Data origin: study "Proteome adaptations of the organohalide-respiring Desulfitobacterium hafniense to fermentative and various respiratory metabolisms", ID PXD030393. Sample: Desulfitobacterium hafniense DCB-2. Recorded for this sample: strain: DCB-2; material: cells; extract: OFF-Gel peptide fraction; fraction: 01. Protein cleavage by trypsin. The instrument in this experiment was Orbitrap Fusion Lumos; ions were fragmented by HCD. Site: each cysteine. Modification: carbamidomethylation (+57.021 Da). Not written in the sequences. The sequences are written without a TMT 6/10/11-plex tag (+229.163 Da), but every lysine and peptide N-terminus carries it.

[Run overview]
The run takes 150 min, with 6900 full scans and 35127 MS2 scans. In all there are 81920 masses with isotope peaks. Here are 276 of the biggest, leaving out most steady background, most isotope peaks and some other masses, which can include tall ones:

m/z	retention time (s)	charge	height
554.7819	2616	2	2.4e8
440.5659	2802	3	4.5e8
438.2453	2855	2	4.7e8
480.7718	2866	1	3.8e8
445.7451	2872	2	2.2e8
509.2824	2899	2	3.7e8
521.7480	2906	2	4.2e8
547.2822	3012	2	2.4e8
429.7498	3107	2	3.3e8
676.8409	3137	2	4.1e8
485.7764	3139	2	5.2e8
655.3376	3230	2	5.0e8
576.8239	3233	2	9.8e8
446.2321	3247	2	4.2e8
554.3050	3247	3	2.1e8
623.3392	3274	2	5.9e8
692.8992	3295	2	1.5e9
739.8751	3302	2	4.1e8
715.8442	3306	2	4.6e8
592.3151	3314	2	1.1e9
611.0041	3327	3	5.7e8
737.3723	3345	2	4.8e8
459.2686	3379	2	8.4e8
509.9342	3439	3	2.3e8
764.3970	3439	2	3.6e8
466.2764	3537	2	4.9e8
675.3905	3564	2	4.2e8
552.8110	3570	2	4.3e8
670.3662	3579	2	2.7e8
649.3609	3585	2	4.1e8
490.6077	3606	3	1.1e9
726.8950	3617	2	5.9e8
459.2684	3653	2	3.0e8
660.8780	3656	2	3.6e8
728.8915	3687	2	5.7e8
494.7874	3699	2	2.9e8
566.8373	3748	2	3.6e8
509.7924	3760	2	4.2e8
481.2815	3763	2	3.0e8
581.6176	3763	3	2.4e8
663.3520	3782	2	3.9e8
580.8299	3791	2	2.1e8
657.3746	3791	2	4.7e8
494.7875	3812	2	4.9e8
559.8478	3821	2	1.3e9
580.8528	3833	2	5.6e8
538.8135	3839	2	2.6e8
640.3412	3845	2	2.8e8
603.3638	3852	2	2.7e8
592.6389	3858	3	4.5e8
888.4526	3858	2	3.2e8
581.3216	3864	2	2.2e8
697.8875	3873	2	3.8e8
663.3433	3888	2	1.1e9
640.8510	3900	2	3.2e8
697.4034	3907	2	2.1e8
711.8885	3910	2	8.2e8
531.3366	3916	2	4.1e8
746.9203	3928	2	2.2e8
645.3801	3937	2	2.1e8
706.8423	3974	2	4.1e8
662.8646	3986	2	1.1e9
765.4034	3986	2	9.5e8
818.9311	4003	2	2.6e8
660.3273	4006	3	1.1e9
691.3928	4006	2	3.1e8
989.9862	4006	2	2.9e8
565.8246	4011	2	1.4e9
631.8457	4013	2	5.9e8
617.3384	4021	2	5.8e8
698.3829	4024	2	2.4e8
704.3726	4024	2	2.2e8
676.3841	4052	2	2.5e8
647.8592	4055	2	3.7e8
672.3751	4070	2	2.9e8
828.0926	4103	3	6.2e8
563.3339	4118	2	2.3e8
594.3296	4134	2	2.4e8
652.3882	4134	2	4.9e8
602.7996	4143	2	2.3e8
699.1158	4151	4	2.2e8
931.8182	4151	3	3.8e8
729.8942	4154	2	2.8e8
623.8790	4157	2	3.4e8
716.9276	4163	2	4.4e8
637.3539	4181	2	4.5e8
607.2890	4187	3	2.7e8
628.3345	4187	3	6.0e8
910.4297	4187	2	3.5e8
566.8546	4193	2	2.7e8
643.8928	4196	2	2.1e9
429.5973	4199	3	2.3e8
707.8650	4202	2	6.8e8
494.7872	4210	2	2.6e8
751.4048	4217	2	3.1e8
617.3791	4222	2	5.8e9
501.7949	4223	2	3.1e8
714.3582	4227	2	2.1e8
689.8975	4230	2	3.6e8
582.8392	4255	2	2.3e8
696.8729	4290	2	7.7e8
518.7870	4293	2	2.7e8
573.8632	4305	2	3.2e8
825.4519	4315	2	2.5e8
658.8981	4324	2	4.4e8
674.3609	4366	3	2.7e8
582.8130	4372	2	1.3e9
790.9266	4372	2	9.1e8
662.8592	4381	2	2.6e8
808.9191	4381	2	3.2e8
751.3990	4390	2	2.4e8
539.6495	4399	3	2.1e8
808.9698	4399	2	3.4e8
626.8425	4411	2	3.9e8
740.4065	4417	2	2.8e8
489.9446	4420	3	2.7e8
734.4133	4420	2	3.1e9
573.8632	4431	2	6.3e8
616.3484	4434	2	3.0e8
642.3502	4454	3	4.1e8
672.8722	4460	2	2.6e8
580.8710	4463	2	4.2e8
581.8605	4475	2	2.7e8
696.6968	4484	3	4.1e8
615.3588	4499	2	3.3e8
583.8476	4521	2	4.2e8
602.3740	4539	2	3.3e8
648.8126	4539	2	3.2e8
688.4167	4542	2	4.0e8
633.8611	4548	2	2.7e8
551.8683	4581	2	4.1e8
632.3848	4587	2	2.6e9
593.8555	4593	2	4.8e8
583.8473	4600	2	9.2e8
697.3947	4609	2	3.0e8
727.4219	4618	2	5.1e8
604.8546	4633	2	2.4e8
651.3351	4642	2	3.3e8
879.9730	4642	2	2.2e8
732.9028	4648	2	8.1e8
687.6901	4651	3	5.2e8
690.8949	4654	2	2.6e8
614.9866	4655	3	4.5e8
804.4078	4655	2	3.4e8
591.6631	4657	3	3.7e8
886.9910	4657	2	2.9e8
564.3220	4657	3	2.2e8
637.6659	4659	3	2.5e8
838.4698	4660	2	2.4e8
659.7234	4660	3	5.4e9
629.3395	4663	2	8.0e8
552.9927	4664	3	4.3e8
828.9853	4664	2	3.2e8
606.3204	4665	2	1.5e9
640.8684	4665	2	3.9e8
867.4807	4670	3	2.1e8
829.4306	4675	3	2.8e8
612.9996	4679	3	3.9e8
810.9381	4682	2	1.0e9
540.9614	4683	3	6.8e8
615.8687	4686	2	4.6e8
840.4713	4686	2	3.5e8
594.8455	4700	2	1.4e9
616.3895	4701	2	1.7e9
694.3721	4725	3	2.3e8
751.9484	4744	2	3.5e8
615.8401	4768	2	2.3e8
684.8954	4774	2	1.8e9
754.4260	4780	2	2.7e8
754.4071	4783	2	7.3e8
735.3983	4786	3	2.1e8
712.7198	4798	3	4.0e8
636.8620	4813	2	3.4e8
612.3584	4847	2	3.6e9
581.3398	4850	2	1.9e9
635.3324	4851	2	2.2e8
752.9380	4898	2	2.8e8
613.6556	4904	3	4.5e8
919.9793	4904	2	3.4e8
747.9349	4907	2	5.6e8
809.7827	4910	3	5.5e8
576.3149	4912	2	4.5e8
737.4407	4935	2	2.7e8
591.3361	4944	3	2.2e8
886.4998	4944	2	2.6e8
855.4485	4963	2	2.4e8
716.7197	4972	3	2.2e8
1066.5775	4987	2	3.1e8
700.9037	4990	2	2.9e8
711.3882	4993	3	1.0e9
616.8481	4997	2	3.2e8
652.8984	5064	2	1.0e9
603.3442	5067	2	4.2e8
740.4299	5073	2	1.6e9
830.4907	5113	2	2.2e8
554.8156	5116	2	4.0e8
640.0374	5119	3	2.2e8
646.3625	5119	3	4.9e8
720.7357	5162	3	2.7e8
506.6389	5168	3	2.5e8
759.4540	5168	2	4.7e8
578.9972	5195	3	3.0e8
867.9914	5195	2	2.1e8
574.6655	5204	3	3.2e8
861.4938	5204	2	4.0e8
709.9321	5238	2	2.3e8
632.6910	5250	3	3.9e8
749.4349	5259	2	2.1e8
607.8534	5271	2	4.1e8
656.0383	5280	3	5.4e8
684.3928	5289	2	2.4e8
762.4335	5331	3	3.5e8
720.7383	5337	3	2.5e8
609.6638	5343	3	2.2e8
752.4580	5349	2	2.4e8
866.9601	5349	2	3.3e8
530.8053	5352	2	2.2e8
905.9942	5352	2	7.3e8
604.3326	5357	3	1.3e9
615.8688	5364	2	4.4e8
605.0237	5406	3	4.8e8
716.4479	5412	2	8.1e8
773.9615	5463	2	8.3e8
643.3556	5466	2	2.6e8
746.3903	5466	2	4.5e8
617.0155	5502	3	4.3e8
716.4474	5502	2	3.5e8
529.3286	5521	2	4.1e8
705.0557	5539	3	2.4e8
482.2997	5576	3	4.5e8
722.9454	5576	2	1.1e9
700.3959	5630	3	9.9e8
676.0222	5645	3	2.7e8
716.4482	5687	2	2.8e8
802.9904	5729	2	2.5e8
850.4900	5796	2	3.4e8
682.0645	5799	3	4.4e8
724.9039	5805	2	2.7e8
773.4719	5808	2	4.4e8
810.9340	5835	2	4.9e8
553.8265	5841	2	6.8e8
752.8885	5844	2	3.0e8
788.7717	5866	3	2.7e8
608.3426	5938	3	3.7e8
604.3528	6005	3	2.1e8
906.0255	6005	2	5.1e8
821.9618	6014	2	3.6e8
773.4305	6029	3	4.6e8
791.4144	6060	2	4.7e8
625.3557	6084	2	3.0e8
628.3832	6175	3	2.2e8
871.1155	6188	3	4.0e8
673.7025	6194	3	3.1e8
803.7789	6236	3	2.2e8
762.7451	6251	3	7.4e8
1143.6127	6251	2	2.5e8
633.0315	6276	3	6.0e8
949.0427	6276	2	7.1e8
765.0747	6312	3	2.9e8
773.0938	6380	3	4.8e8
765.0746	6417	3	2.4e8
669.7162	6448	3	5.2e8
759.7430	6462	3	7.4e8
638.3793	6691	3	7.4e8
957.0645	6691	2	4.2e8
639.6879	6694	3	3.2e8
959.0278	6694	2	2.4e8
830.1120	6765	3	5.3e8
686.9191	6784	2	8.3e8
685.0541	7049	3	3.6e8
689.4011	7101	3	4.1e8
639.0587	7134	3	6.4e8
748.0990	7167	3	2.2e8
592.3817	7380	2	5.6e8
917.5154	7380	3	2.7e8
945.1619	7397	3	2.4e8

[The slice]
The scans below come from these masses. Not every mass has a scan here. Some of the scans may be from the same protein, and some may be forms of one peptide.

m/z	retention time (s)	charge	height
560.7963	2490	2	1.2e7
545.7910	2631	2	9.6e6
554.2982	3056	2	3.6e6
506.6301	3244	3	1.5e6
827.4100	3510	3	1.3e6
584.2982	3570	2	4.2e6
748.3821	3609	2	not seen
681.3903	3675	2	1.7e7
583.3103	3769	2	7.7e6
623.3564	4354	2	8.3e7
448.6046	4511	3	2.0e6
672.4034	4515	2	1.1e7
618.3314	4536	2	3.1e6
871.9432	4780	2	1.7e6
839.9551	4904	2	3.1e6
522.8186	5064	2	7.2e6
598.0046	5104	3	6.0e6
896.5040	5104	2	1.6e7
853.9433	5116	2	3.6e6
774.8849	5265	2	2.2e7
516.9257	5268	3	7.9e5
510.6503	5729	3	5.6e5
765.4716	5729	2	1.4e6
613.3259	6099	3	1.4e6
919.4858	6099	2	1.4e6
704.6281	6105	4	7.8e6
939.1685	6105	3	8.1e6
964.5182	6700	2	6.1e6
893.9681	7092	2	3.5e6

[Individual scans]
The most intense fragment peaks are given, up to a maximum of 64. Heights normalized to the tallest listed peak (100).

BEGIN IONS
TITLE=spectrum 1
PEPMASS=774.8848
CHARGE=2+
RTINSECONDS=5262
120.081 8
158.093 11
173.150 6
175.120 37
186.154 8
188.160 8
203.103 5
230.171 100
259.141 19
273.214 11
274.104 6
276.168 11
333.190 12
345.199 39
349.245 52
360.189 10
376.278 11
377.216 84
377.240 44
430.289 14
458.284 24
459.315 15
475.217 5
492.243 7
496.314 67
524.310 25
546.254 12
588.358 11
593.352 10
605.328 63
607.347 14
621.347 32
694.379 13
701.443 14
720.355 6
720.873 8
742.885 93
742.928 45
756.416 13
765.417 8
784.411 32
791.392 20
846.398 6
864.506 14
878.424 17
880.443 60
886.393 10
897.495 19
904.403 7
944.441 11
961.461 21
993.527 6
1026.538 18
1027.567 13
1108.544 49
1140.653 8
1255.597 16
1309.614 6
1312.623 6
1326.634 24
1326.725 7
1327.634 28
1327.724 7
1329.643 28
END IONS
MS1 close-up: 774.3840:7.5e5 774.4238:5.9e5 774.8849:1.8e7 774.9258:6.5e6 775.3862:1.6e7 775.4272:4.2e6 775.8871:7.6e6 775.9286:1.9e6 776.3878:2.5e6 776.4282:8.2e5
Peak annotations:
  175.120 y1 +R
  276.168 y2 +T
  377.216 y3 +T
  492.243 y4 +D
  605.328 y5 +L
  720.355 y6 +D
  791.392 y7 +A
  878.424 y8 +S
  377.240 b1 +F
  524.310 b2 +F
  944.441 b6
  158.093 y1-17
  259.141 y2-17
  360.189 y3-17
  475.217 y4-17
  961.461 y9-64
  607.347 b3-64
  694.379 b4-64
  765.417 b5-64
  880.443 b6-64
  993.527 b7-64
  1255.597 b9-18
  349.245 a1
  496.314 a2
  742.885 parent-64(2+)
  274.104 int. SAD
  120.081 Imm-F
  230.171 cleaved tag
Matches:
#1 FFM(ox)SADLDTTR | near certain, 99%
Probably co-isolated: DIYYLEM(ox)K, 2+, precursor 774.93. Ions: y1 376.278, b2 458.284, b3 621.347, b4 784.411, b5 897.495, b6 1026.538

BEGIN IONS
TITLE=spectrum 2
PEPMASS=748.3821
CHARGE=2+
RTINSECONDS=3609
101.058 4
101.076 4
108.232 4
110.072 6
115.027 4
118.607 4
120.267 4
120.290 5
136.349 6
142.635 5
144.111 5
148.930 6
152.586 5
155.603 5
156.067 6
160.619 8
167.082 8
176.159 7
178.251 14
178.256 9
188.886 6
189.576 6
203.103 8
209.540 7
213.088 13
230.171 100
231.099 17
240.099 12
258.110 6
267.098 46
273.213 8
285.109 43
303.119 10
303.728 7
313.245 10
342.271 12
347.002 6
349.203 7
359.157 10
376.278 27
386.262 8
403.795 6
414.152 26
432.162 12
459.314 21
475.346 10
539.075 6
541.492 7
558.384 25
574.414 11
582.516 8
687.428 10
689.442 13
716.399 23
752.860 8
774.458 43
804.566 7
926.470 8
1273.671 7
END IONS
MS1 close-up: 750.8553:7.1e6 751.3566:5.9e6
Peak annotations: none
Matches: unidentified

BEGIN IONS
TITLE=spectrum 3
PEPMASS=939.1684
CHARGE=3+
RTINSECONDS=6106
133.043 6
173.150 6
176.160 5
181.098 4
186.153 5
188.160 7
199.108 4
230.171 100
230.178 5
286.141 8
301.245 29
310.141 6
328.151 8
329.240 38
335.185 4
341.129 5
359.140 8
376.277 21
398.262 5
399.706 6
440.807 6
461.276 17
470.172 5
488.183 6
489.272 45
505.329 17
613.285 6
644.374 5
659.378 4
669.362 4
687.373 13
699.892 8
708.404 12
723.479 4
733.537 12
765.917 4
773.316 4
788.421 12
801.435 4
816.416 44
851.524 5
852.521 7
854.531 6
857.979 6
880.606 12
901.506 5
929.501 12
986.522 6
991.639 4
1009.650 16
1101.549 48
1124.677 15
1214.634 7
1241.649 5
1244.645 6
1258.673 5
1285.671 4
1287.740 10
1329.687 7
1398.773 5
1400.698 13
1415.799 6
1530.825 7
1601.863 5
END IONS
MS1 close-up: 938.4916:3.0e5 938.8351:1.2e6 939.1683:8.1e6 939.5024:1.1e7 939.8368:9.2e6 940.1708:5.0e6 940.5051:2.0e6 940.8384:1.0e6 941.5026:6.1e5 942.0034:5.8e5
Peak annotations:
  376.277 y1 +K
  733.537 y2 +K
  880.606 y3 +F
  440.807 y3(2+)
  1009.650 y4 +E
  505.329 y4(2+)
  1124.677 y5 +D
  1287.740 y6 +Y
  644.374 y6(2+)
  1415.799 y7 +Q
  708.404 y7(2+)
  1530.825 y8 +D
  765.917 y8(2+)
  1601.863 y9 +A
  801.435 y9(2+)
  857.979 y10(2+) +L
  329.240 b1 +V
  489.272 b2 +C
  687.373 b4 +PT
  816.416 b5 +E
  929.501 b6 +L
  986.522 b7 +G
  1101.549 b8 +D
  1214.634 b9 +L
  1285.671 b10 +A
  1400.698 b11 +D
  991.639 y4-18
  1398.773 y7-17
  699.892 y7-17(2+)
  669.362 b4-18
  301.245 a1
  461.276 a2
  659.378 a4
  788.421 a5
  901.506 a6
  181.098 int. PT-18
  199.108 int. PT
  286.141 int. LGD
  310.141 int. PTE-18
  328.151 int. PTE
  341.129 int. CPT-18
  359.140 int. CPT
  488.183 int. CPTE
  613.285 int. PTELGD
  133.043 Imm-C(cam)
  230.171 cleaved tag
Matches:
#1 VCPTELGDLADQYDEFKK | near certain, 99%

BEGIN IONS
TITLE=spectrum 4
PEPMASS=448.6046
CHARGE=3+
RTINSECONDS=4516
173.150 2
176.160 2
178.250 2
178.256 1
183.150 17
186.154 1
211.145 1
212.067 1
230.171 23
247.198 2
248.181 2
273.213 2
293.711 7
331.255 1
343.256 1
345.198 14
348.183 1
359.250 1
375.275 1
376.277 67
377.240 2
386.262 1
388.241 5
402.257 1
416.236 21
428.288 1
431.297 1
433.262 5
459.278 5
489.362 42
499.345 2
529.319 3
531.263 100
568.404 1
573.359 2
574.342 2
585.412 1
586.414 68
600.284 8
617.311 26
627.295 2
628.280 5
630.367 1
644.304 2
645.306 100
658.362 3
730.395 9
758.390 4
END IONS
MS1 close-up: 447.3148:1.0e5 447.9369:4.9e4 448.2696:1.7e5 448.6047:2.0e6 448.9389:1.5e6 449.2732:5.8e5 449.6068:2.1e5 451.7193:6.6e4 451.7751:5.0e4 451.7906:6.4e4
Peak annotations:
  376.277 y1 +K
  489.362 y2 +I
  586.414 y3 +P
  293.711 y3(2+)
  345.198 b1 +D
  416.236 b2 +A
  531.263 b3 +D
  645.306 b4 +N
  758.390 b5 +I
  359.250 y1-17
  568.404 y3-18
  627.295 b4-18
  628.280 b4-17
  388.241 a2
  617.311 a4
  730.395 a5
  183.150 int. IP-28
  211.145 int. IP
  230.171 cleaved tag
Matches:
#1 DADNIPIK | near certain, 99%

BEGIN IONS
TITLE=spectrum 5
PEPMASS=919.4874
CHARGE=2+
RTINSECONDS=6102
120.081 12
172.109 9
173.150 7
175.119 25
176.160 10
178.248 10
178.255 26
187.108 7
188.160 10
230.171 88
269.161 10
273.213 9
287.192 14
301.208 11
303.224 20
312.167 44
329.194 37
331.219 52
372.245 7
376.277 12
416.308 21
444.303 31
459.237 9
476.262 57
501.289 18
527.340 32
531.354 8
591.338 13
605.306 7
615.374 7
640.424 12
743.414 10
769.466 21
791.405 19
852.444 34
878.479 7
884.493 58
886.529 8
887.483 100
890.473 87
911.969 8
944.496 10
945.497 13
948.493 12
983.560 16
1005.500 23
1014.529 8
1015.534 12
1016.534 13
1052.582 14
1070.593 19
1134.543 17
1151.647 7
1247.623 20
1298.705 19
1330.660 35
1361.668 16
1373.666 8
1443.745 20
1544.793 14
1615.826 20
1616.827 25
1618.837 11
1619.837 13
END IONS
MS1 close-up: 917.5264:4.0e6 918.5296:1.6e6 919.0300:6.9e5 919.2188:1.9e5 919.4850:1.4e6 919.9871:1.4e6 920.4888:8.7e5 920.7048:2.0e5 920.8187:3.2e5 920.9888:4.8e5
Peak annotations:
  175.119 y1 +R
  329.194 y3 +PG
  476.262 y4 +F
  605.306 y5 +E
  791.405 y7 +SV
  890.473 y8 +V
  1005.500 y9 +D
  1134.543 y10 +E
  1247.623 y11 +L
  331.219 b1 +T
  444.303 b2 +L
  591.338 b3 +M(ox)
  948.493 b6 +LED
  312.167 y3-17
  459.237 y4-17
  1330.660 y12-64
  1443.745 y13-64
  527.340 b3-64
  640.424 b4-64
  769.466 b5-64
  884.493 b6-64
  983.560 b7-64
  1070.593 b8-64
  1298.705 b10-64
  303.224 a1
  416.308 a2
  887.483 parent-64(2+)
  120.081 Imm-F
  230.171 cleaved tag
Matches:
#1 TLM(ox)LEDVSVEFPGR | near certain, 99%

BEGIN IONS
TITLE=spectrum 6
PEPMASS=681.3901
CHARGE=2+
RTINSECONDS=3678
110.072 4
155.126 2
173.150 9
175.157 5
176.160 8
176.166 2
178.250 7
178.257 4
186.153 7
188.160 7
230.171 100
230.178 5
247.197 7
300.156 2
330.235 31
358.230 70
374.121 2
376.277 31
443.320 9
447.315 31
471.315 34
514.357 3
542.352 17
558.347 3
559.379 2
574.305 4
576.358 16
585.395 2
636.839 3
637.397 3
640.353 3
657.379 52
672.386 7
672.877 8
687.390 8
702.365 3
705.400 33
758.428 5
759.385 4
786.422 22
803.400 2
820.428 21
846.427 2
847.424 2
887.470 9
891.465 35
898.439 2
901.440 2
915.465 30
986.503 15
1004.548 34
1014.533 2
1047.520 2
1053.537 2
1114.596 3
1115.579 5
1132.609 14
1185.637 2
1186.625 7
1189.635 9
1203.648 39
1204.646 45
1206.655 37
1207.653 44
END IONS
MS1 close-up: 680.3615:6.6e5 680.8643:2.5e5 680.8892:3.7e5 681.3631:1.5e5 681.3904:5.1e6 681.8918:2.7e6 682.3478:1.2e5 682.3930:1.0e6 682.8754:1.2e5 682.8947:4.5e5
Peak annotations:
  376.277 y1 +K
  447.315 y2 +A
  576.358 y3 +E
  705.400 y4 +E
  820.428 y5 +D
  891.465 y6 +A
  1004.548 y7 +L
  358.230 b1 +Q
  471.315 b2 +L
  542.352 b3 +A
  657.379 b4 +D
  786.422 b5 +E
  915.465 b6 +E
  986.503 b7 +A
  558.347 y3-18
  687.390 y4-18
  803.400 y5-17
  640.353 b4-17
  898.439 b6-17
  330.235 a1
  443.320 a2
  514.357 a3
  758.428 a5
  887.470 a6
  672.386 parent-18(2+)
  672.877 parent-17(2+)
  300.156 int. LAD
  374.121 int. DEE
  230.171 cleaved tag
Matches:
#1 QLADEEAK | near certain, 99%

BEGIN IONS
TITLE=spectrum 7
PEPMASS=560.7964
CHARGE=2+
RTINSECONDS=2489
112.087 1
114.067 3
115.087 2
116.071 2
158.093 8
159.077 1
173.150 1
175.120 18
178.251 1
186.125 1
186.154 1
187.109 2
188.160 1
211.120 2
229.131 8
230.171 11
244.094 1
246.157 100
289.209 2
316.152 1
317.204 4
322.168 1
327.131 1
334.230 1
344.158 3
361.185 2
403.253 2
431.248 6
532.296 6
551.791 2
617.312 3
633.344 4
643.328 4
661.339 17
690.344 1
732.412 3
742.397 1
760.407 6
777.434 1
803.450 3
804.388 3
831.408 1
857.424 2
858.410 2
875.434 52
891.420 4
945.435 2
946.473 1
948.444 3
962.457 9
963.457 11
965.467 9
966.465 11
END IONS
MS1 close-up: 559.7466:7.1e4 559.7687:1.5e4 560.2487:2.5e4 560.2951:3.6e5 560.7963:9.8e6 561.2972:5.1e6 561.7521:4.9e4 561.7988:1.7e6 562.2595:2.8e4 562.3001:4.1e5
Peak annotations:
  175.120 y1 +R
  246.157 y2 +A
  361.185 y3 +D
  690.344 y6 +ETV
  804.388 y7 +N
  317.204 b1 +S
  431.248 b2 +N
  661.339 b4 +ET
  760.407 b5 +V
  875.434 b6 +D
  946.473 b7 +A
  158.093 y1-17
  229.131 y2-17
  344.158 y3-17
  643.328 b4-18
  742.397 b5-18
  857.424 b6-18
  858.410 b6-17
  289.209 a1
  403.253 a2
  532.296 a3
  633.344 a4
  732.412 a5
  551.791 parent-18(2+)
  244.094 int. NE
  316.152 int. TVD
  112.087 Imm-R-17
  230.171 cleaved tag
Matches:
#1 SNETVDAR | near certain, 98%

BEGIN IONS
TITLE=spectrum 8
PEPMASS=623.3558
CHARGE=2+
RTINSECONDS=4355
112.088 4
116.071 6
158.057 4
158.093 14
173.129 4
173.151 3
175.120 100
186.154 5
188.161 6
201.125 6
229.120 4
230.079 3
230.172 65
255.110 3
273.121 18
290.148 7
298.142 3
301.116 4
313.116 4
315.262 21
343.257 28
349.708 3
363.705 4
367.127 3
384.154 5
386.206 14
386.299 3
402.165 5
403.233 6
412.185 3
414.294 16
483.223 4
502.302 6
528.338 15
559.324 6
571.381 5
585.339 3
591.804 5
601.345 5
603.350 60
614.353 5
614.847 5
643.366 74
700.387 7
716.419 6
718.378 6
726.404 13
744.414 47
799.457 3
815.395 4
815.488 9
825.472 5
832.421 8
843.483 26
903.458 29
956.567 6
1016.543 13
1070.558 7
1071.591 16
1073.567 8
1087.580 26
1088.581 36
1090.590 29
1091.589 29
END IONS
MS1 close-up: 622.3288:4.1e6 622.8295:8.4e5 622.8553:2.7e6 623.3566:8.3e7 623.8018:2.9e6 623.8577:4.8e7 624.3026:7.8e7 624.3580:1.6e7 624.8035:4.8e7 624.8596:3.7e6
Peak annotations:
  175.120 y1 +R
  290.148 y2 +D
  403.233 y3 +L
  502.302 y4 +V
  603.350 y5 +T
  718.378 y6 +D
  832.421 y7 +N
  903.458 y8 +A
  343.257 b1 +L
  414.294 b2 +A
  528.338 b3 +N
  643.366 b4 +D
  744.414 b5 +T
  843.483 b6 +V
  956.567 b7 +L
  1071.591 b8 +D
  158.093 y1-17
  273.121 y2-17
  386.206 y3-17
  585.339 y5-18
  815.395 y7-17
  726.404 b5-18
  825.472 b6-18
  315.262 a1
  386.299 a2
  716.419 a5
  815.488 a6
  614.353 parent-18(2+)
  614.847 parent-17(2+)
  173.129 int. TV-28
  201.125 int. TV
  229.120 int. LD
  230.079 int. ND
  301.116 int. AND
  402.165 int. ANDT
  112.088 Imm-R-17
  230.172 cleaved tag
Matches:
#1 LANDTVLDR | near certain, 99%

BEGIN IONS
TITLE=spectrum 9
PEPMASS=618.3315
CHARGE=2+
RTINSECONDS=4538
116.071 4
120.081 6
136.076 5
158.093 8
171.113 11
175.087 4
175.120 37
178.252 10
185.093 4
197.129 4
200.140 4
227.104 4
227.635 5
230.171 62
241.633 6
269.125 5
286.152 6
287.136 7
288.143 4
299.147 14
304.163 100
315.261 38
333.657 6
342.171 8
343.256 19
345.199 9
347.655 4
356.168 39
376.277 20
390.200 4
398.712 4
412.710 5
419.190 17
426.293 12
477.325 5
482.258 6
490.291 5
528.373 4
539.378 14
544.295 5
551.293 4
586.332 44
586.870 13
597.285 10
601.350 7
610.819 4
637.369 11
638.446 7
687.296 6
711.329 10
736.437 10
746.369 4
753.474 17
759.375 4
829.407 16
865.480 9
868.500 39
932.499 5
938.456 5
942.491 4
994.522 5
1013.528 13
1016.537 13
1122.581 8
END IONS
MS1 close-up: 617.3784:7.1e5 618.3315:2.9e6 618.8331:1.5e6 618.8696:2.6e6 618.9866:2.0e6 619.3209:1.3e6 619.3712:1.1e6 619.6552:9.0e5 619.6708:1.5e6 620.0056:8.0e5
Peak annotations:
  175.120 y1 +R
  304.163 y2 +E
  419.190 y3 +D
  746.369 y6 +LVD
  343.256 b1 +I
  490.291 b2 +M(ox)
  932.499 b6
  158.093 y1-17
  286.152 y2-18
  287.136 y2-17
  829.407 y7-64
  426.293 b2-64
  539.378 b3-64
  638.446 b4-64
  753.474 b5-64
  868.500 b6-64
  315.261 a1
  586.332 parent-64(2+)
  230.171 cleaved tag
Matches:
#1 IM(ox)LVDDER | near certain, 99%

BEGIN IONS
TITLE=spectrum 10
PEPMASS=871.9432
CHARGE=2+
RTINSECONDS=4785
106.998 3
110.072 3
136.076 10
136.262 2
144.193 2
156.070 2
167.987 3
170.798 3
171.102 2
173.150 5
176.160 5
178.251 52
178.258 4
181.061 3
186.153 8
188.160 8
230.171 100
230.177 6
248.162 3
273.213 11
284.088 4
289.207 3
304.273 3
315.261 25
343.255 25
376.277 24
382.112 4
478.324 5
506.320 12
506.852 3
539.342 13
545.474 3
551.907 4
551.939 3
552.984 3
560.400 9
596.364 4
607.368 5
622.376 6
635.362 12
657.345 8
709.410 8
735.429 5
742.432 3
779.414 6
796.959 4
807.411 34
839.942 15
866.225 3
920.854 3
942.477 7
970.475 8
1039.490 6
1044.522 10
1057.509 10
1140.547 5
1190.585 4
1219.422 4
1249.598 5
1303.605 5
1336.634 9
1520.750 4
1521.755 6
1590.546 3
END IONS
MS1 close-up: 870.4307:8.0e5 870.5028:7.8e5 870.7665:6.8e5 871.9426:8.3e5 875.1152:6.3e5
Peak annotations:
  376.277 y1 +K
  539.342 y2 +Y
  343.255 b1 +I
  506.320 b2 +Y
  635.362 b3 +E
  807.411 b5 +GD
  970.475 b6 +Y
  1057.509 b7 +S
  622.376 y3-64
  709.410 y4-64
  1044.522 y7-64
  1336.634 y9-64
  1039.490 b7-18
  1140.547 b8-64
  1303.605 b9-64
  315.261 a1
  478.324 a2
  607.368 a3
  779.414 a5
  942.477 a6
  839.942 parent-64(2+)
  136.076 Imm-Y
  230.171 cleaved tag
Matches:
#1 IYEGDYSM(ox)YK | near certain, 99%

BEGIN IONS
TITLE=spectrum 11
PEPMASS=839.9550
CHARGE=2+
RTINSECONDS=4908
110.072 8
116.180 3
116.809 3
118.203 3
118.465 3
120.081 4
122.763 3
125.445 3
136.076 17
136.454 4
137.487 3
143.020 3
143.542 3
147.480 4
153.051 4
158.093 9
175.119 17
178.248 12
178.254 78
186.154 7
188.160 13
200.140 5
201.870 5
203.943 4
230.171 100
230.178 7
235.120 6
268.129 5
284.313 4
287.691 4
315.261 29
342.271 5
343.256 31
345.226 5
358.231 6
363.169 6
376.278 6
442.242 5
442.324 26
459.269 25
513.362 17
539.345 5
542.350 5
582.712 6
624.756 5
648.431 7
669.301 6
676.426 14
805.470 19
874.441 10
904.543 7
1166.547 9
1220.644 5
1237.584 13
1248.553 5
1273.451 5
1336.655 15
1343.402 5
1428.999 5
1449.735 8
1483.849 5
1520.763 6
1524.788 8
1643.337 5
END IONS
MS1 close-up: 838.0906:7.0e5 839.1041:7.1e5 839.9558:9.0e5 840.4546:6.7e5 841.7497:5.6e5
Peak annotations:
  175.119 y1 +R
  345.226 y3 +IG
  459.269 y4 +N
  874.441 y8
  1166.547 y10 +YE
  1237.584 y11 +A
  1336.655 y12 +V
  343.256 b1 +I
  442.324 b2 +V
  513.362 b3 +A
  676.426 b4 +Y
  805.470 b5 +E
  904.543 b6 +V
  1220.644 b9 +NSN(deam)
  158.093 y1-17
  442.242 y4-17
  315.261 a1
  648.431 a4
  136.076 Imm-Y
  230.171 cleaved tag
Matches:
#1 IVAYEVNSN(deam)NIGR | very likely, 95%

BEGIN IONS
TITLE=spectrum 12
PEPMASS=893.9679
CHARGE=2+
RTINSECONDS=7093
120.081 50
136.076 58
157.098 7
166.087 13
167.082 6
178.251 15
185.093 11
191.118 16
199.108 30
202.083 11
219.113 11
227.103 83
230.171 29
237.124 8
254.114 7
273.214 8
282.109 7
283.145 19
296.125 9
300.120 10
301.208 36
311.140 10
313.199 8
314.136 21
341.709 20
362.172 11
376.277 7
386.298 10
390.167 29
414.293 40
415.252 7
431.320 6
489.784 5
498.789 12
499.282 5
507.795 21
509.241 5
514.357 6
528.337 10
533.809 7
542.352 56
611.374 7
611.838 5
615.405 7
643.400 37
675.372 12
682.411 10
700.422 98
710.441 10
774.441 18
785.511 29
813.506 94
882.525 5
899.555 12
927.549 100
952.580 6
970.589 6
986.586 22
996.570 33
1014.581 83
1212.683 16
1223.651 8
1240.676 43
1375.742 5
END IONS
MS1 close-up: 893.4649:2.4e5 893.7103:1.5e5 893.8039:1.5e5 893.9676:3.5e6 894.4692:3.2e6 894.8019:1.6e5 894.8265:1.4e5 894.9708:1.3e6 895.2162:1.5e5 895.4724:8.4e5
Peak annotations:
  166.087 y1 +F
  237.124 y2 +A
  301.208 b1 +A
  414.293 b2 +I
  542.352 b3 +Q
  643.400 b4 +T
  700.422 b5 +G
  813.506 b6 +L
  927.549 b7 +N
  1014.581 b8 +S
  1240.676 b10 +PE
  219.113 y2-18
  682.411 b5-18
  996.570 b8-18
  1223.651 b10-17
  273.214 a1
  386.298 a2
  514.357 a3
  615.405 a4
  785.511 a6
  899.555 a7
  986.586 a8
  1212.683 a10
  157.098 int. SP-28
  167.082 int. SP-18
  185.093 int. SP
  199.108 int. PE-28
  202.083 int. NS
  227.103 int. PE
  283.145 int. YF-28
  296.125 int. SPE-18
  311.140 int. YF
  314.136 int. SPE
  390.167 int. PEY
  120.081 Imm-F
  136.076 Imm-Y
  230.171 cleaved tag
Matches:
#1 AIQTGLNSPEYFAF | near certain, 99%

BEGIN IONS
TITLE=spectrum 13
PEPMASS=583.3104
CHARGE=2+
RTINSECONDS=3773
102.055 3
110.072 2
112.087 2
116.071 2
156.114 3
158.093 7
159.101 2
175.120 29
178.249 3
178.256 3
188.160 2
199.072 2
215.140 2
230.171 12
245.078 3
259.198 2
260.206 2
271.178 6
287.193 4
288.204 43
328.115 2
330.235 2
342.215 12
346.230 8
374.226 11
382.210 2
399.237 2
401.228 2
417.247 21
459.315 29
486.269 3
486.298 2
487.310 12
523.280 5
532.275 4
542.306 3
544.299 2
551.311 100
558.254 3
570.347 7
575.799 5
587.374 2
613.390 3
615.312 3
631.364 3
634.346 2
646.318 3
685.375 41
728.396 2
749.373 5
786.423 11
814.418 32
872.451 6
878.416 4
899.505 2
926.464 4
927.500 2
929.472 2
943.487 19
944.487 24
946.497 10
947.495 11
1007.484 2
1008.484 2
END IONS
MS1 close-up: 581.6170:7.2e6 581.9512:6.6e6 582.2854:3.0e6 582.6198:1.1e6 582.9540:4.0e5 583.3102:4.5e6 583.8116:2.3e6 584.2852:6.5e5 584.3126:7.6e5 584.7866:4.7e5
Peak annotations:
  175.120 y1 +R
  288.204 y2 +I
  417.247 y3 +E
  532.275 y4 +D
  287.193 b1 +G
  374.226 b2 +S
  487.310 b3 +I
  634.346 b4 +M(ox)
  749.373 b5 +D
  878.416 b6 +E
  158.093 y1-17
  271.178 y2-17
  399.237 y3-18
  615.312 y5-64
  728.396 y6-64
  570.347 b4-64
  685.375 b5-64
  814.418 b6-64
  927.500 b7-64
  259.198 a1
  346.230 a2
  459.315 a3
  551.311 parent-64(2+)
  102.055 Imm-E
  112.087 Imm-R-17
  230.171 cleaved tag
Matches:
#1 GSIM(ox)DEIR | near certain, 99%

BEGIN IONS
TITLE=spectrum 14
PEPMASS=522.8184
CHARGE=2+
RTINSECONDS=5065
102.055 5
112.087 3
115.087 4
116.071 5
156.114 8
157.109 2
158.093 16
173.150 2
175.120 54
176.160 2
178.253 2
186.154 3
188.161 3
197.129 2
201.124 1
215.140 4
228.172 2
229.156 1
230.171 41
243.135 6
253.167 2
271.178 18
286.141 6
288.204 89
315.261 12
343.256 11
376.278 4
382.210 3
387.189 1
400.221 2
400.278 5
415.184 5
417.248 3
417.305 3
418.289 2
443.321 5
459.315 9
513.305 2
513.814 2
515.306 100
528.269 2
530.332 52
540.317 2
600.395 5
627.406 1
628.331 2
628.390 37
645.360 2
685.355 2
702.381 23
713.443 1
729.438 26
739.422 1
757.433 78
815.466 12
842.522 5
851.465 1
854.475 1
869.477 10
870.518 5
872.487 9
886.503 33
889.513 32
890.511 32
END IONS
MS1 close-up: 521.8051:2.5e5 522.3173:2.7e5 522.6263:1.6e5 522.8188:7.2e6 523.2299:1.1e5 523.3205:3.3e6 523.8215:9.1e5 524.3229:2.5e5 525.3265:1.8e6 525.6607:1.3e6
Peak annotations:
  175.120 y1 +R
  288.204 y2 +L
  417.248 y3 +E
  530.332 y4 +L
  645.360 y5 +D
  702.381 y6 +G
  343.256 b1 +I
  400.278 b2 +G
  515.306 b3 +D
  628.390 b4 +L
  757.433 b5 +E
  870.518 b6 +L
  157.109 y1-18
  158.093 y1-17
  271.178 y2-17
  400.221 y3-17
  513.305 y4-17
  628.331 y5-17
  685.355 y6-17
  739.422 b5-18
  315.261 a1
  600.395 a4
  729.438 a5
  842.522 a6
  513.814 parent-18(2+)
  215.140 int. LE-28
  243.135 int. LE
  286.141 int. GDL
  415.184 int. GDLE
  102.055 Imm-E
  112.087 Imm-R-17
  230.171 cleaved tag
Matches:
#1 IGDLELR | near certain, 99%

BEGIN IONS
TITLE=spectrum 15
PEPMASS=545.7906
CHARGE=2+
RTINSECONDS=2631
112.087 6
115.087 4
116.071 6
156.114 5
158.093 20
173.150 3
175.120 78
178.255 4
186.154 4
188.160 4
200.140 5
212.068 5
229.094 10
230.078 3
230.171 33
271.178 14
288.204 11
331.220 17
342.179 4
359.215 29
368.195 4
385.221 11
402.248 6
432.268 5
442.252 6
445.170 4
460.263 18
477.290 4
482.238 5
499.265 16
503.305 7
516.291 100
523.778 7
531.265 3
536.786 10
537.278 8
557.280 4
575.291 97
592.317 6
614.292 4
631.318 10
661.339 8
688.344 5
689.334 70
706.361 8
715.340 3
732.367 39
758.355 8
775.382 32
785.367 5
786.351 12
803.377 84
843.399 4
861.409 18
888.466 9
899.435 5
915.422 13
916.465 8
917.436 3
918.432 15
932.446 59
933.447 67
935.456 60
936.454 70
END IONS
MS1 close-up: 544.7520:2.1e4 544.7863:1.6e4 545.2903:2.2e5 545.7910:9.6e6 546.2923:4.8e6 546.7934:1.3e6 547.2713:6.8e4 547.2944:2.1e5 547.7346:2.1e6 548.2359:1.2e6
Peak annotations:
  175.120 y1 +R
  288.204 y2 +L
  402.248 y3 +N
  516.291 y4 +N
  631.318 y5 +D
  732.367 y6 +T
  359.215 b1 +E
  460.263 b2 +T
  575.291 b3 +D
  689.334 b4 +N
  803.377 b5 +N
  916.465 b6 +L
  158.093 y1-17
  271.178 y2-17
  385.221 y3-17
  499.265 y4-17
  614.292 y5-17
  715.340 y6-17
  442.252 b2-18
  557.280 b3-18
  785.367 b5-18
  786.351 b5-17
  899.435 b6-17
  331.220 a1
  432.268 a2
  661.339 a4
  775.382 a5
  888.466 a6
  536.786 parent-18(2+)
  537.278 parent-17(2+)
  229.094 int. NN
  230.078 int. DN
  342.179 int. NNL
  445.170 int. TDNN
  112.087 Imm-R-17
  230.171 cleaved tag
Matches:
#1 ETDNNLR | near certain, 99%

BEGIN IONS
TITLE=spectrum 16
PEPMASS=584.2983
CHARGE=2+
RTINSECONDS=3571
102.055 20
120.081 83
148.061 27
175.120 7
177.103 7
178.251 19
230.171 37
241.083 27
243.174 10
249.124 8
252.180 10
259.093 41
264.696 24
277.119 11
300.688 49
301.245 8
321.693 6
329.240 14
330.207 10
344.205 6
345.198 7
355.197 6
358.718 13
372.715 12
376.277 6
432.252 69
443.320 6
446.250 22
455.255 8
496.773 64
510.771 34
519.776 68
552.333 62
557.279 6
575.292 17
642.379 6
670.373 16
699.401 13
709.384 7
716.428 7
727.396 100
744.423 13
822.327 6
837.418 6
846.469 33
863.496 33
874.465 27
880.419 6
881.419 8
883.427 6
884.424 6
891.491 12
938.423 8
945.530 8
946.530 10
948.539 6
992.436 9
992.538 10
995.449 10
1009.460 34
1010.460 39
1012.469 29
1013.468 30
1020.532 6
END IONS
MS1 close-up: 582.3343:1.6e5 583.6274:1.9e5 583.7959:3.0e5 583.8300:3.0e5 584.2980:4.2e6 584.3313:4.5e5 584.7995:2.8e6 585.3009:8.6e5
Peak annotations:
  148.061 y1 +E
  329.240 b1 +V
  344.205 b4(2+) +RDS
  744.423 b5 +G
  372.715 b5(2+)
  891.491 b6 +F
  446.250 b6(2+)
  1020.532 b7 +E
  510.771 b7(2+)
  259.093 y2-18
  822.327 y7-17
  670.373 b4-17
  727.396 b5-17
  874.465 b6-17
  301.245 a1
  716.428 a5
  863.496 a6
  992.538 a7
  575.292 parent-18(2+)
  102.055 Imm-E
  120.081 Imm-F
  230.171 cleaved tag
Matches:
#1 VRDSGFEE | near certain, 99%

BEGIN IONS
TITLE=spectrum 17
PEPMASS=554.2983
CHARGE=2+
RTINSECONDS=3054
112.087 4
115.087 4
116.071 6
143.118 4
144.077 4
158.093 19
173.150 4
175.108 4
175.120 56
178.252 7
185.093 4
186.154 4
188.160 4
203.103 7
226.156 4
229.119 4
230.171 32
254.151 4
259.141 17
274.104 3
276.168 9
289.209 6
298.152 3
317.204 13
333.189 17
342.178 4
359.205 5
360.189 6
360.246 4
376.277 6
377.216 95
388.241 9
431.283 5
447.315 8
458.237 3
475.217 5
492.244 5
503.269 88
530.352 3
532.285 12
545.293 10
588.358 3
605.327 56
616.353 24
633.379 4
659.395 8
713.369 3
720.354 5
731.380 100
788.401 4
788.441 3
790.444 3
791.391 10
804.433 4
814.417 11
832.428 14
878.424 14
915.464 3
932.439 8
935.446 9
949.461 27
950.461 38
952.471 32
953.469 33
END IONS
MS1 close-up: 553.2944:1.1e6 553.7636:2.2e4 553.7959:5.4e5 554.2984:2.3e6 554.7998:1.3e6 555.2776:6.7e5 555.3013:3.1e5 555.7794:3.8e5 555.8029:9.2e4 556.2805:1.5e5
Against scan 1, this peptide measures about 441.17 Da lighter. Shared peaks include scan 1's y1, y2, y3, y4, y5, y6 and y7. Shifted by that mass: that scan's b6 to 503.269 (b3 here).
Peak annotations:
  175.120 y1 +R
  276.168 y2 +T
  377.216 y3 +T
  492.244 y4 +D
  605.327 y5 +L
  720.354 y6 +D
  791.391 y7 +A
  317.204 b1 +S
  388.241 b2 +A
  503.269 b3 +D
  616.353 b4 +L
  731.380 b5 +D
  832.428 b6 +T
  158.093 y1-17
  259.141 y2-17
  359.205 y3-18
  360.189 y3-17
  475.217 y4-17
  713.369 b5-18
  814.417 b6-18
  915.464 b7-18
  289.209 a1
  360.246 a2
  588.358 a4
  804.433 a6
  545.293 parent-18(2+)
  175.108 int. TT-28
  185.093 int. TT-18
  203.103 int. TT
  229.119 int. DL
  112.087 Imm-R-17
  230.171 cleaved tag
Matches:
#1 SADLDTTR | near certain, 99%

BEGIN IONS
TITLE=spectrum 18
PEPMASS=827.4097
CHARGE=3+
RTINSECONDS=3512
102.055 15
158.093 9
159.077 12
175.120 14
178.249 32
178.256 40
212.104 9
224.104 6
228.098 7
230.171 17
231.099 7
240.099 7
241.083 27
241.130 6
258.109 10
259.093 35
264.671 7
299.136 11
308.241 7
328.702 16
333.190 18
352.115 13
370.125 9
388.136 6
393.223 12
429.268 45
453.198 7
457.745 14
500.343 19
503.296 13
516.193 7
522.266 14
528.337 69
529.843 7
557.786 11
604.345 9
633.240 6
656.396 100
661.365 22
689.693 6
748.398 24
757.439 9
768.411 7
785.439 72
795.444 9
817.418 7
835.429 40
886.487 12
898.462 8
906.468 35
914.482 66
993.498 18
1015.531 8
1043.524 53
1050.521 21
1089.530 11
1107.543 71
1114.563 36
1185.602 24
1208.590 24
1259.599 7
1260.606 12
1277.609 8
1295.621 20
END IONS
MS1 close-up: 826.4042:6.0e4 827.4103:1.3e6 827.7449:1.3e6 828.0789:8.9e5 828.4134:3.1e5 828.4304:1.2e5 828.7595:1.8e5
Peak annotations:
  175.120 y1 +R
  333.190 y3 +GT
  503.296 y5 +AV
  604.345 y6 +T
  661.365 y7 +G
  748.398 y8 +S
  835.429 y9 +S
  906.468 y10 +A
  993.498 y11 +S
  1050.521 y12 +G
  1107.543 y13 +G
  1208.590 y14 +T
  1295.621 y15 +S
  429.268 b2 +AQ
  528.337 b3 +V
  656.396 b4 +Q
  785.439 b5 +E
  914.482 b6 +E
  1043.524 b7 +E
  1114.563 b8 +A
  1185.602 b9 +A
  158.093 y1-17
  817.418 y9-18
  1089.530 y13-18
  1277.609 y15-18
  768.411 b5-17
  500.343 a3
  757.439 a5
  886.487 a6
  1015.531 a7
  159.077 int. AS
  231.099 int. EE-28
  240.099 int. QE-18
  241.083 int. EE-18
  258.109 int. QE
  259.093 int. EE
  370.125 int. EEE-18
  388.136 int. EEE
  516.193 int. QEEE
  102.055 Imm-E
  230.171 cleaved tag
Matches:
#1 AQVQEEEAASTGGSASSGTAVGTR | near certain, 99%

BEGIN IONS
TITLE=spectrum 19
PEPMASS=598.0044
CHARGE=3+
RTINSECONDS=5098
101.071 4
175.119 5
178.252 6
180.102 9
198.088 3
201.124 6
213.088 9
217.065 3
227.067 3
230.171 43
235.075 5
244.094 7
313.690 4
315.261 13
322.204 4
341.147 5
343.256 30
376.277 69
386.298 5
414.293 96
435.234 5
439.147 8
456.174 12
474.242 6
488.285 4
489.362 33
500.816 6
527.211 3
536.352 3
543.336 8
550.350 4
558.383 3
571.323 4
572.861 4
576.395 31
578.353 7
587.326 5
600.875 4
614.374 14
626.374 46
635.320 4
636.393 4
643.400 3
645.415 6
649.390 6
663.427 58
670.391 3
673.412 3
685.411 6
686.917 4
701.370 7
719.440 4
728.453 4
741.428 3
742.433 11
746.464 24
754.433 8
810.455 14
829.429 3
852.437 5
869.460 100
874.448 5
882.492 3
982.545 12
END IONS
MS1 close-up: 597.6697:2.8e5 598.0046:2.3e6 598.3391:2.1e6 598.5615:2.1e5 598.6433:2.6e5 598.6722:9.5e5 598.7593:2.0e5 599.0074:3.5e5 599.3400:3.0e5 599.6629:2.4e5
Peak annotations:
  376.277 y1 +K
  489.362 y2 +L
  576.395 y3 +S
  663.427 y4 +S
  343.256 b1 +I
  414.293 b2 +A
  626.374 b4 +PD
  754.433 b5 +Q
  869.460 b6 +D
  982.545 b7 +L
  558.383 y3-18
  645.415 y4-18
  746.464 y5-64
  852.437 b6-17
  315.261 a1
  386.298 a2
  201.124 int. SL
  213.088 int. PD
  217.065 int. M(ox)S-18
  235.075 int. M(ox)S
  244.094 int. DQ
  341.147 int. PDQ
  456.174 int. PDQD
  101.071 Imm-Q
  230.171 cleaved tag
Matches:
#1 IAPDQDLM(ox)SSLK | near certain, 99%

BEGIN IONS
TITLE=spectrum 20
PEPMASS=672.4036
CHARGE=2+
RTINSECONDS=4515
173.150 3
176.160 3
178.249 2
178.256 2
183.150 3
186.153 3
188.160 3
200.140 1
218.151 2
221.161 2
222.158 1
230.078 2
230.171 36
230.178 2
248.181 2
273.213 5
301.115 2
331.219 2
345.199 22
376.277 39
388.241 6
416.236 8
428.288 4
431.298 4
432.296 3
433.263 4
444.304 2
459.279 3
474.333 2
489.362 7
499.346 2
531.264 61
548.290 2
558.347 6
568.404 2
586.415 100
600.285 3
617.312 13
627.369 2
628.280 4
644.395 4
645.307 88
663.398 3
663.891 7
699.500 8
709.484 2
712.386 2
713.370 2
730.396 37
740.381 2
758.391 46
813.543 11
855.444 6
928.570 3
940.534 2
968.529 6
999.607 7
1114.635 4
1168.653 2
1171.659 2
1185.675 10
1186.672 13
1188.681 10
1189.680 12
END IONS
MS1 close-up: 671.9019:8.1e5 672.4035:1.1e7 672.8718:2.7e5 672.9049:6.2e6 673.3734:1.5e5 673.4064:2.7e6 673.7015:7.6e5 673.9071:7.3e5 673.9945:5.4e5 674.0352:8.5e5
The same neutral mass as scan 4, in a different charge state and at about the same time. Shared peaks include scan 4's b1, b2, b3, b4, b5, y1, y2 and y3.
Peak annotations:
  376.277 y1 +K
  489.362 y2 +I
  586.415 y3 +P
  699.500 y4 +I
  813.543 y5 +N
  928.570 y6 +D
  999.607 y7 +A
  345.199 b1 +D
  416.236 b2 +A
  531.264 b3 +D
  645.307 b4 +N
  758.391 b5 +I
  855.444 b6 +P
  968.529 b7 +I
  568.404 y3-18
  628.280 b4-17
  740.381 b5-18
  388.241 a2
  617.312 a4
  730.396 a5
  940.534 a7
  663.398 parent-18(2+)
  663.891 parent-17(2+)
  230.078 int. DN
  301.115 int. ADN
  230.171 cleaved tag
Matches:
#1 DADNIPIK | near certain, 99%

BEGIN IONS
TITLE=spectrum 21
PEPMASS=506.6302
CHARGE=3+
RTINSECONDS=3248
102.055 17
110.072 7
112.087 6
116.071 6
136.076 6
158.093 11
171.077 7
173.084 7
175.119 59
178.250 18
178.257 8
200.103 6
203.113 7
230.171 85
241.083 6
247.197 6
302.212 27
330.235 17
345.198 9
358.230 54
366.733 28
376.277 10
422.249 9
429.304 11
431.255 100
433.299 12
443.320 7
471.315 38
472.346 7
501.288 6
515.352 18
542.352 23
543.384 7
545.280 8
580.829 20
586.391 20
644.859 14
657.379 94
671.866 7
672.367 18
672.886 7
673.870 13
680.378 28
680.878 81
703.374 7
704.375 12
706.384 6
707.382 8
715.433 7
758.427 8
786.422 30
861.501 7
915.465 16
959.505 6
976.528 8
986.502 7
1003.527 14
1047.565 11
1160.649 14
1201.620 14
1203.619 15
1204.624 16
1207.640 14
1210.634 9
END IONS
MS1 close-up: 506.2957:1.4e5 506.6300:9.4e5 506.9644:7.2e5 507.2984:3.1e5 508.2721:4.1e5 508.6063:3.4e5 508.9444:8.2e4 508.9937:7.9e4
Relative to scan 6, this peptide measures about 156.10 Da heavier. Recurring here: that scan's b1, b2, b3, b4, b5, b6 and b7. Moved by the same mass: scan 6's y4 to 861.501 (y5 here), y5 to 976.528 (y6 here), y6 to 1047.565 (y7 here), y7 to 1160.649 (y8 here).
Peak annotations:
  175.119 y1 +R
  302.212 y3(2+) +AK
  366.733 y4(2+) +E
  861.501 y5 +E
  431.255 y5(2+)
  976.528 y6 +D
  1047.565 y7 +A
  1160.649 y8 +L
  580.829 y8(2+)
  358.230 b1 +Q
  471.315 b2 +L
  542.352 b3 +A
  657.379 b4 +D
  786.422 b5 +E
  915.465 b6 +E
  986.502 b7 +A
  158.093 y1-17
  515.352 y2-17
  586.391 y3-17
  715.433 y4-17
  422.249 y5-18(2+)
  959.505 y6-17
  330.235 a1
  443.320 a2
  758.427 a5
  429.304 int. AK
  102.055 Imm-E
  112.087 Imm-R-17
  230.171 cleaved tag
Matches:
#1 QLADEEAKR | near certain, 99%

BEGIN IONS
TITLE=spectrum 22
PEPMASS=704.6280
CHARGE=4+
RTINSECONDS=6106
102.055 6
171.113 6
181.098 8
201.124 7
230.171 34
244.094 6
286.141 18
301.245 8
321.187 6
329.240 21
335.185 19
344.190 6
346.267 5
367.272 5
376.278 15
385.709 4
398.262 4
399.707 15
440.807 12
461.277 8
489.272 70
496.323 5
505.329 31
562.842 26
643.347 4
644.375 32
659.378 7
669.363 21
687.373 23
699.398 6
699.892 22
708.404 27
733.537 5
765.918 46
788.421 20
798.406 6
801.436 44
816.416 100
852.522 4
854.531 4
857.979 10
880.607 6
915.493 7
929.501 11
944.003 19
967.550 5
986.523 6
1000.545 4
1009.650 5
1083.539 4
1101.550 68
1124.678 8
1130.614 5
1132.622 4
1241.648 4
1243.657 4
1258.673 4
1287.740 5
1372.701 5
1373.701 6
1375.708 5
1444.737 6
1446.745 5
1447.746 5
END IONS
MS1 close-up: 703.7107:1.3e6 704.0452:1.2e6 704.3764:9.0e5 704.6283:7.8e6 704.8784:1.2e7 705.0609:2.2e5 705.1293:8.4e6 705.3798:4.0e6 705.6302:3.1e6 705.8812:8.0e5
Same neutral mass as scan 3, in a different charge state and at about the same time. Recurring here: that scan's y4(2+), y5, y6, y6(2+), y7(2+), y8(2+), y9(2+) and y10(2+).
Peak annotations:
  376.278 y1 +K
  733.537 y2 +K
  367.272 y2(2+)
  880.607 y3 +F
  440.807 y3(2+)
  1009.650 y4 +E
  505.329 y4(2+)
  1124.678 y5 +D
  562.842 y5(2+)
  1287.740 y6 +Y
  644.375 y6(2+)
  708.404 y7(2+) +Q
  765.918 y8(2+) +D
  801.436 y9(2+) +A
  857.979 y10(2+) +L
  915.493 y11(2+) +D
  944.003 y12(2+) +G
  1000.545 y13(2+) +L
  329.240 b1 +V
  489.272 b2 +C
  687.373 b4 +PT
  816.416 b5 +E
  929.501 b6 +L
  986.523 b7 +G
  1101.550 b8 +D
  496.323 y4-18(2+)
  699.398 y7-18(2+)
  699.892 y7-17(2+)
  669.363 b4-18
  798.406 b5-18
  1083.539 b8-18
  301.245 a1
  461.277 a2
  659.378 a4
  788.421 a5
  171.113 int. LG
  244.094 int. DQ
  286.141 int. LGD
  102.055 Imm-E
  230.171 cleaved tag
Matches:
#1 VCPTELGDLADQYDEFKK | near certain, 99%

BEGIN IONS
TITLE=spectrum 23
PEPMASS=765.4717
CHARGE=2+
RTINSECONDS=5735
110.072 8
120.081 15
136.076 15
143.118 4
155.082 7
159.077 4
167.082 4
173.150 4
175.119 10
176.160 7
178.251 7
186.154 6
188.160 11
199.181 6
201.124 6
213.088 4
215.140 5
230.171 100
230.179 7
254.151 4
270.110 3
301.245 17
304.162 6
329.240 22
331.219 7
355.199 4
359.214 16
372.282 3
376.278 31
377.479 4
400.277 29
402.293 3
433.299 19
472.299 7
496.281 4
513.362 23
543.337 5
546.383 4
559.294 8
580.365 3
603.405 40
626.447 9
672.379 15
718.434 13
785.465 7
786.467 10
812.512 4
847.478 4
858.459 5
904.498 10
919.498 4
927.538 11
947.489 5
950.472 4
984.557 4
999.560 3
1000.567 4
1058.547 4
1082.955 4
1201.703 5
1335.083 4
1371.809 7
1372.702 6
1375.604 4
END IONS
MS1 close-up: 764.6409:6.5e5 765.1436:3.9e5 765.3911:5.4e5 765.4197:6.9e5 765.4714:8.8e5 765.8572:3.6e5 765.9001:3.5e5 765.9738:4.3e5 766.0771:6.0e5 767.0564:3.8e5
Peak annotations:
  376.278 y1 +K
  433.299 y2 +G
  546.383 y3 +I
  603.405 y4 +G
  718.434 y5 +N(deam)
  847.478 y6 +E
  904.498 y7 +G
  1201.703 y10 +ALL
  329.240 b1 +V
  400.277 b2 +A
  513.362 b3 +L
  626.447 b4 +L
  812.512 b6 +GE
  927.538 b7 +N(deam)
  984.557 b8 +G
  301.245 a1
  372.282 a2
  230.171 cleaved tag
Matches:
#1 VALLGEN(deam)GIGK | near certain, 99%

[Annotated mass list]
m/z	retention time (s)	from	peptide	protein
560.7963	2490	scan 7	SNETVDAR	Swt1-like HEPN domain-containing protein (B8FV58)
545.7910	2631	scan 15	ETDNNLR	Swt1-like HEPN domain-containing protein (B8FV58)
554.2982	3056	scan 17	SADLDTTR	Swt1-like HEPN domain-containing protein (B8FV58)
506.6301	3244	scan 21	QLADEEAKR	Swt1-like HEPN domain-containing protein (B8FV58)
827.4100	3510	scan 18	AQVQEEEAASTGGSASSGTAVGTR	ABC transporter related (B8FU84)
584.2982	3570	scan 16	VRDSGFEE	Swt1-like HEPN domain-containing protein (B8FV58)
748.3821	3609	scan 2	not assigned	-
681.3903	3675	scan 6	QLADEEAK	Swt1-like HEPN domain-containing protein (B8FV58)
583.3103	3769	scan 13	GSIM(ox)DEIR	ABC transporter related (B8FU84)
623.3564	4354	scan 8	LANDTVLDR	Swt1-like HEPN domain-containing protein (B8FV58)
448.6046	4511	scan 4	DADNIPIK	Swt1-like HEPN domain-containing protein (B8FV58)
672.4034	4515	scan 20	DADNIPIK	Swt1-like HEPN domain-containing protein (B8FV58)
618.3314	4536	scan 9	IM(ox)LVDDER	Stage 0 sporulation protein A homolog (B8G0T6)
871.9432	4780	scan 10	IYEGDYSM(ox)YK	ABC transporter related (B8FU84)
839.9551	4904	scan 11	IVAYEVNSN(deam)NIGR	Alkyl hydroperoxide reductase C (B8FTZ4)
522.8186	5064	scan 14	IGDLELR	Stage 0 sporulation protein A homolog (B8G0T6)
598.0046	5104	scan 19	IAPDQDLM(ox)SSLK	Swt1-like HEPN domain-containing protein (B8FV58)
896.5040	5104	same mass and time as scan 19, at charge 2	IAPDQDLM(ox)SSLK	Swt1-like HEPN domain-containing protein (B8FV58)
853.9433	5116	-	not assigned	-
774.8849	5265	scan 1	FFM(ox)SADLDTTR	Swt1-like HEPN domain-containing protein (B8FV58)
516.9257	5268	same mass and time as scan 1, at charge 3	FFM(ox)SADLDTTR	Swt1-like HEPN domain-containing protein (B8FV58)
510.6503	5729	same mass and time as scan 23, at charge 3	VALLGEN(deam)GIGK	ABC transporter related (B8FU84)
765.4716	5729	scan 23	VALLGEN(deam)GIGK	ABC transporter related (B8FU84)
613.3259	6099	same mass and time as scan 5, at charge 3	TLM(ox)LEDVSVEFPGR	ABC transporter related (B8FU84)
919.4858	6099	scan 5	TLM(ox)LEDVSVEFPGR	ABC transporter related (B8FU84)
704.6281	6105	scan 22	VCPTELGDLADQYDEFKK	Alkyl hydroperoxide reductase C (B8FTZ4)
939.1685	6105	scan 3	VCPTELGDLADQYDEFKK	Alkyl hydroperoxide reductase C (B8FTZ4)
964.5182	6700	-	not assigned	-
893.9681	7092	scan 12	AIQTGLNSPEYFAF	Swt1-like HEPN domain-containing protein (B8FV58)

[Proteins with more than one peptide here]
- Scans 1, 4, 6, 7, 8, 12, 15, 16, 17, 19, 20 and 21: 11 peptides of Swt1-like HEPN domain-containing protein (Dhaf_0639, B8FV58). These scans cover residues 795-806, 834-840, 842-849, 919-926, 941-963, 999-1007, 1065-1075 and 1130-1137 of its 1137 residues.
- Scans 3, 11 and 22: 2 peptides of Alkyl hydroperoxide reductase C (Dhaf_0476, B8FTZ4). These scans cover residues 46-63 and 131-143 of its 187 residues.
- Scans 5, 10, 13, 18 and 23: 5 peptides of ABC transporter related (Dhaf_2470, B8FU84). These scans cover residues 318-331, 347-357, 396-403 and 510-543 of its 620 residues.
- Scans 9 and 14: 2 peptides of Stage 0 sporulation protein A homolog (Dhaf_0287, B8G0T6). These scans cover residues 3-10 and 134-140 of its 229 residues.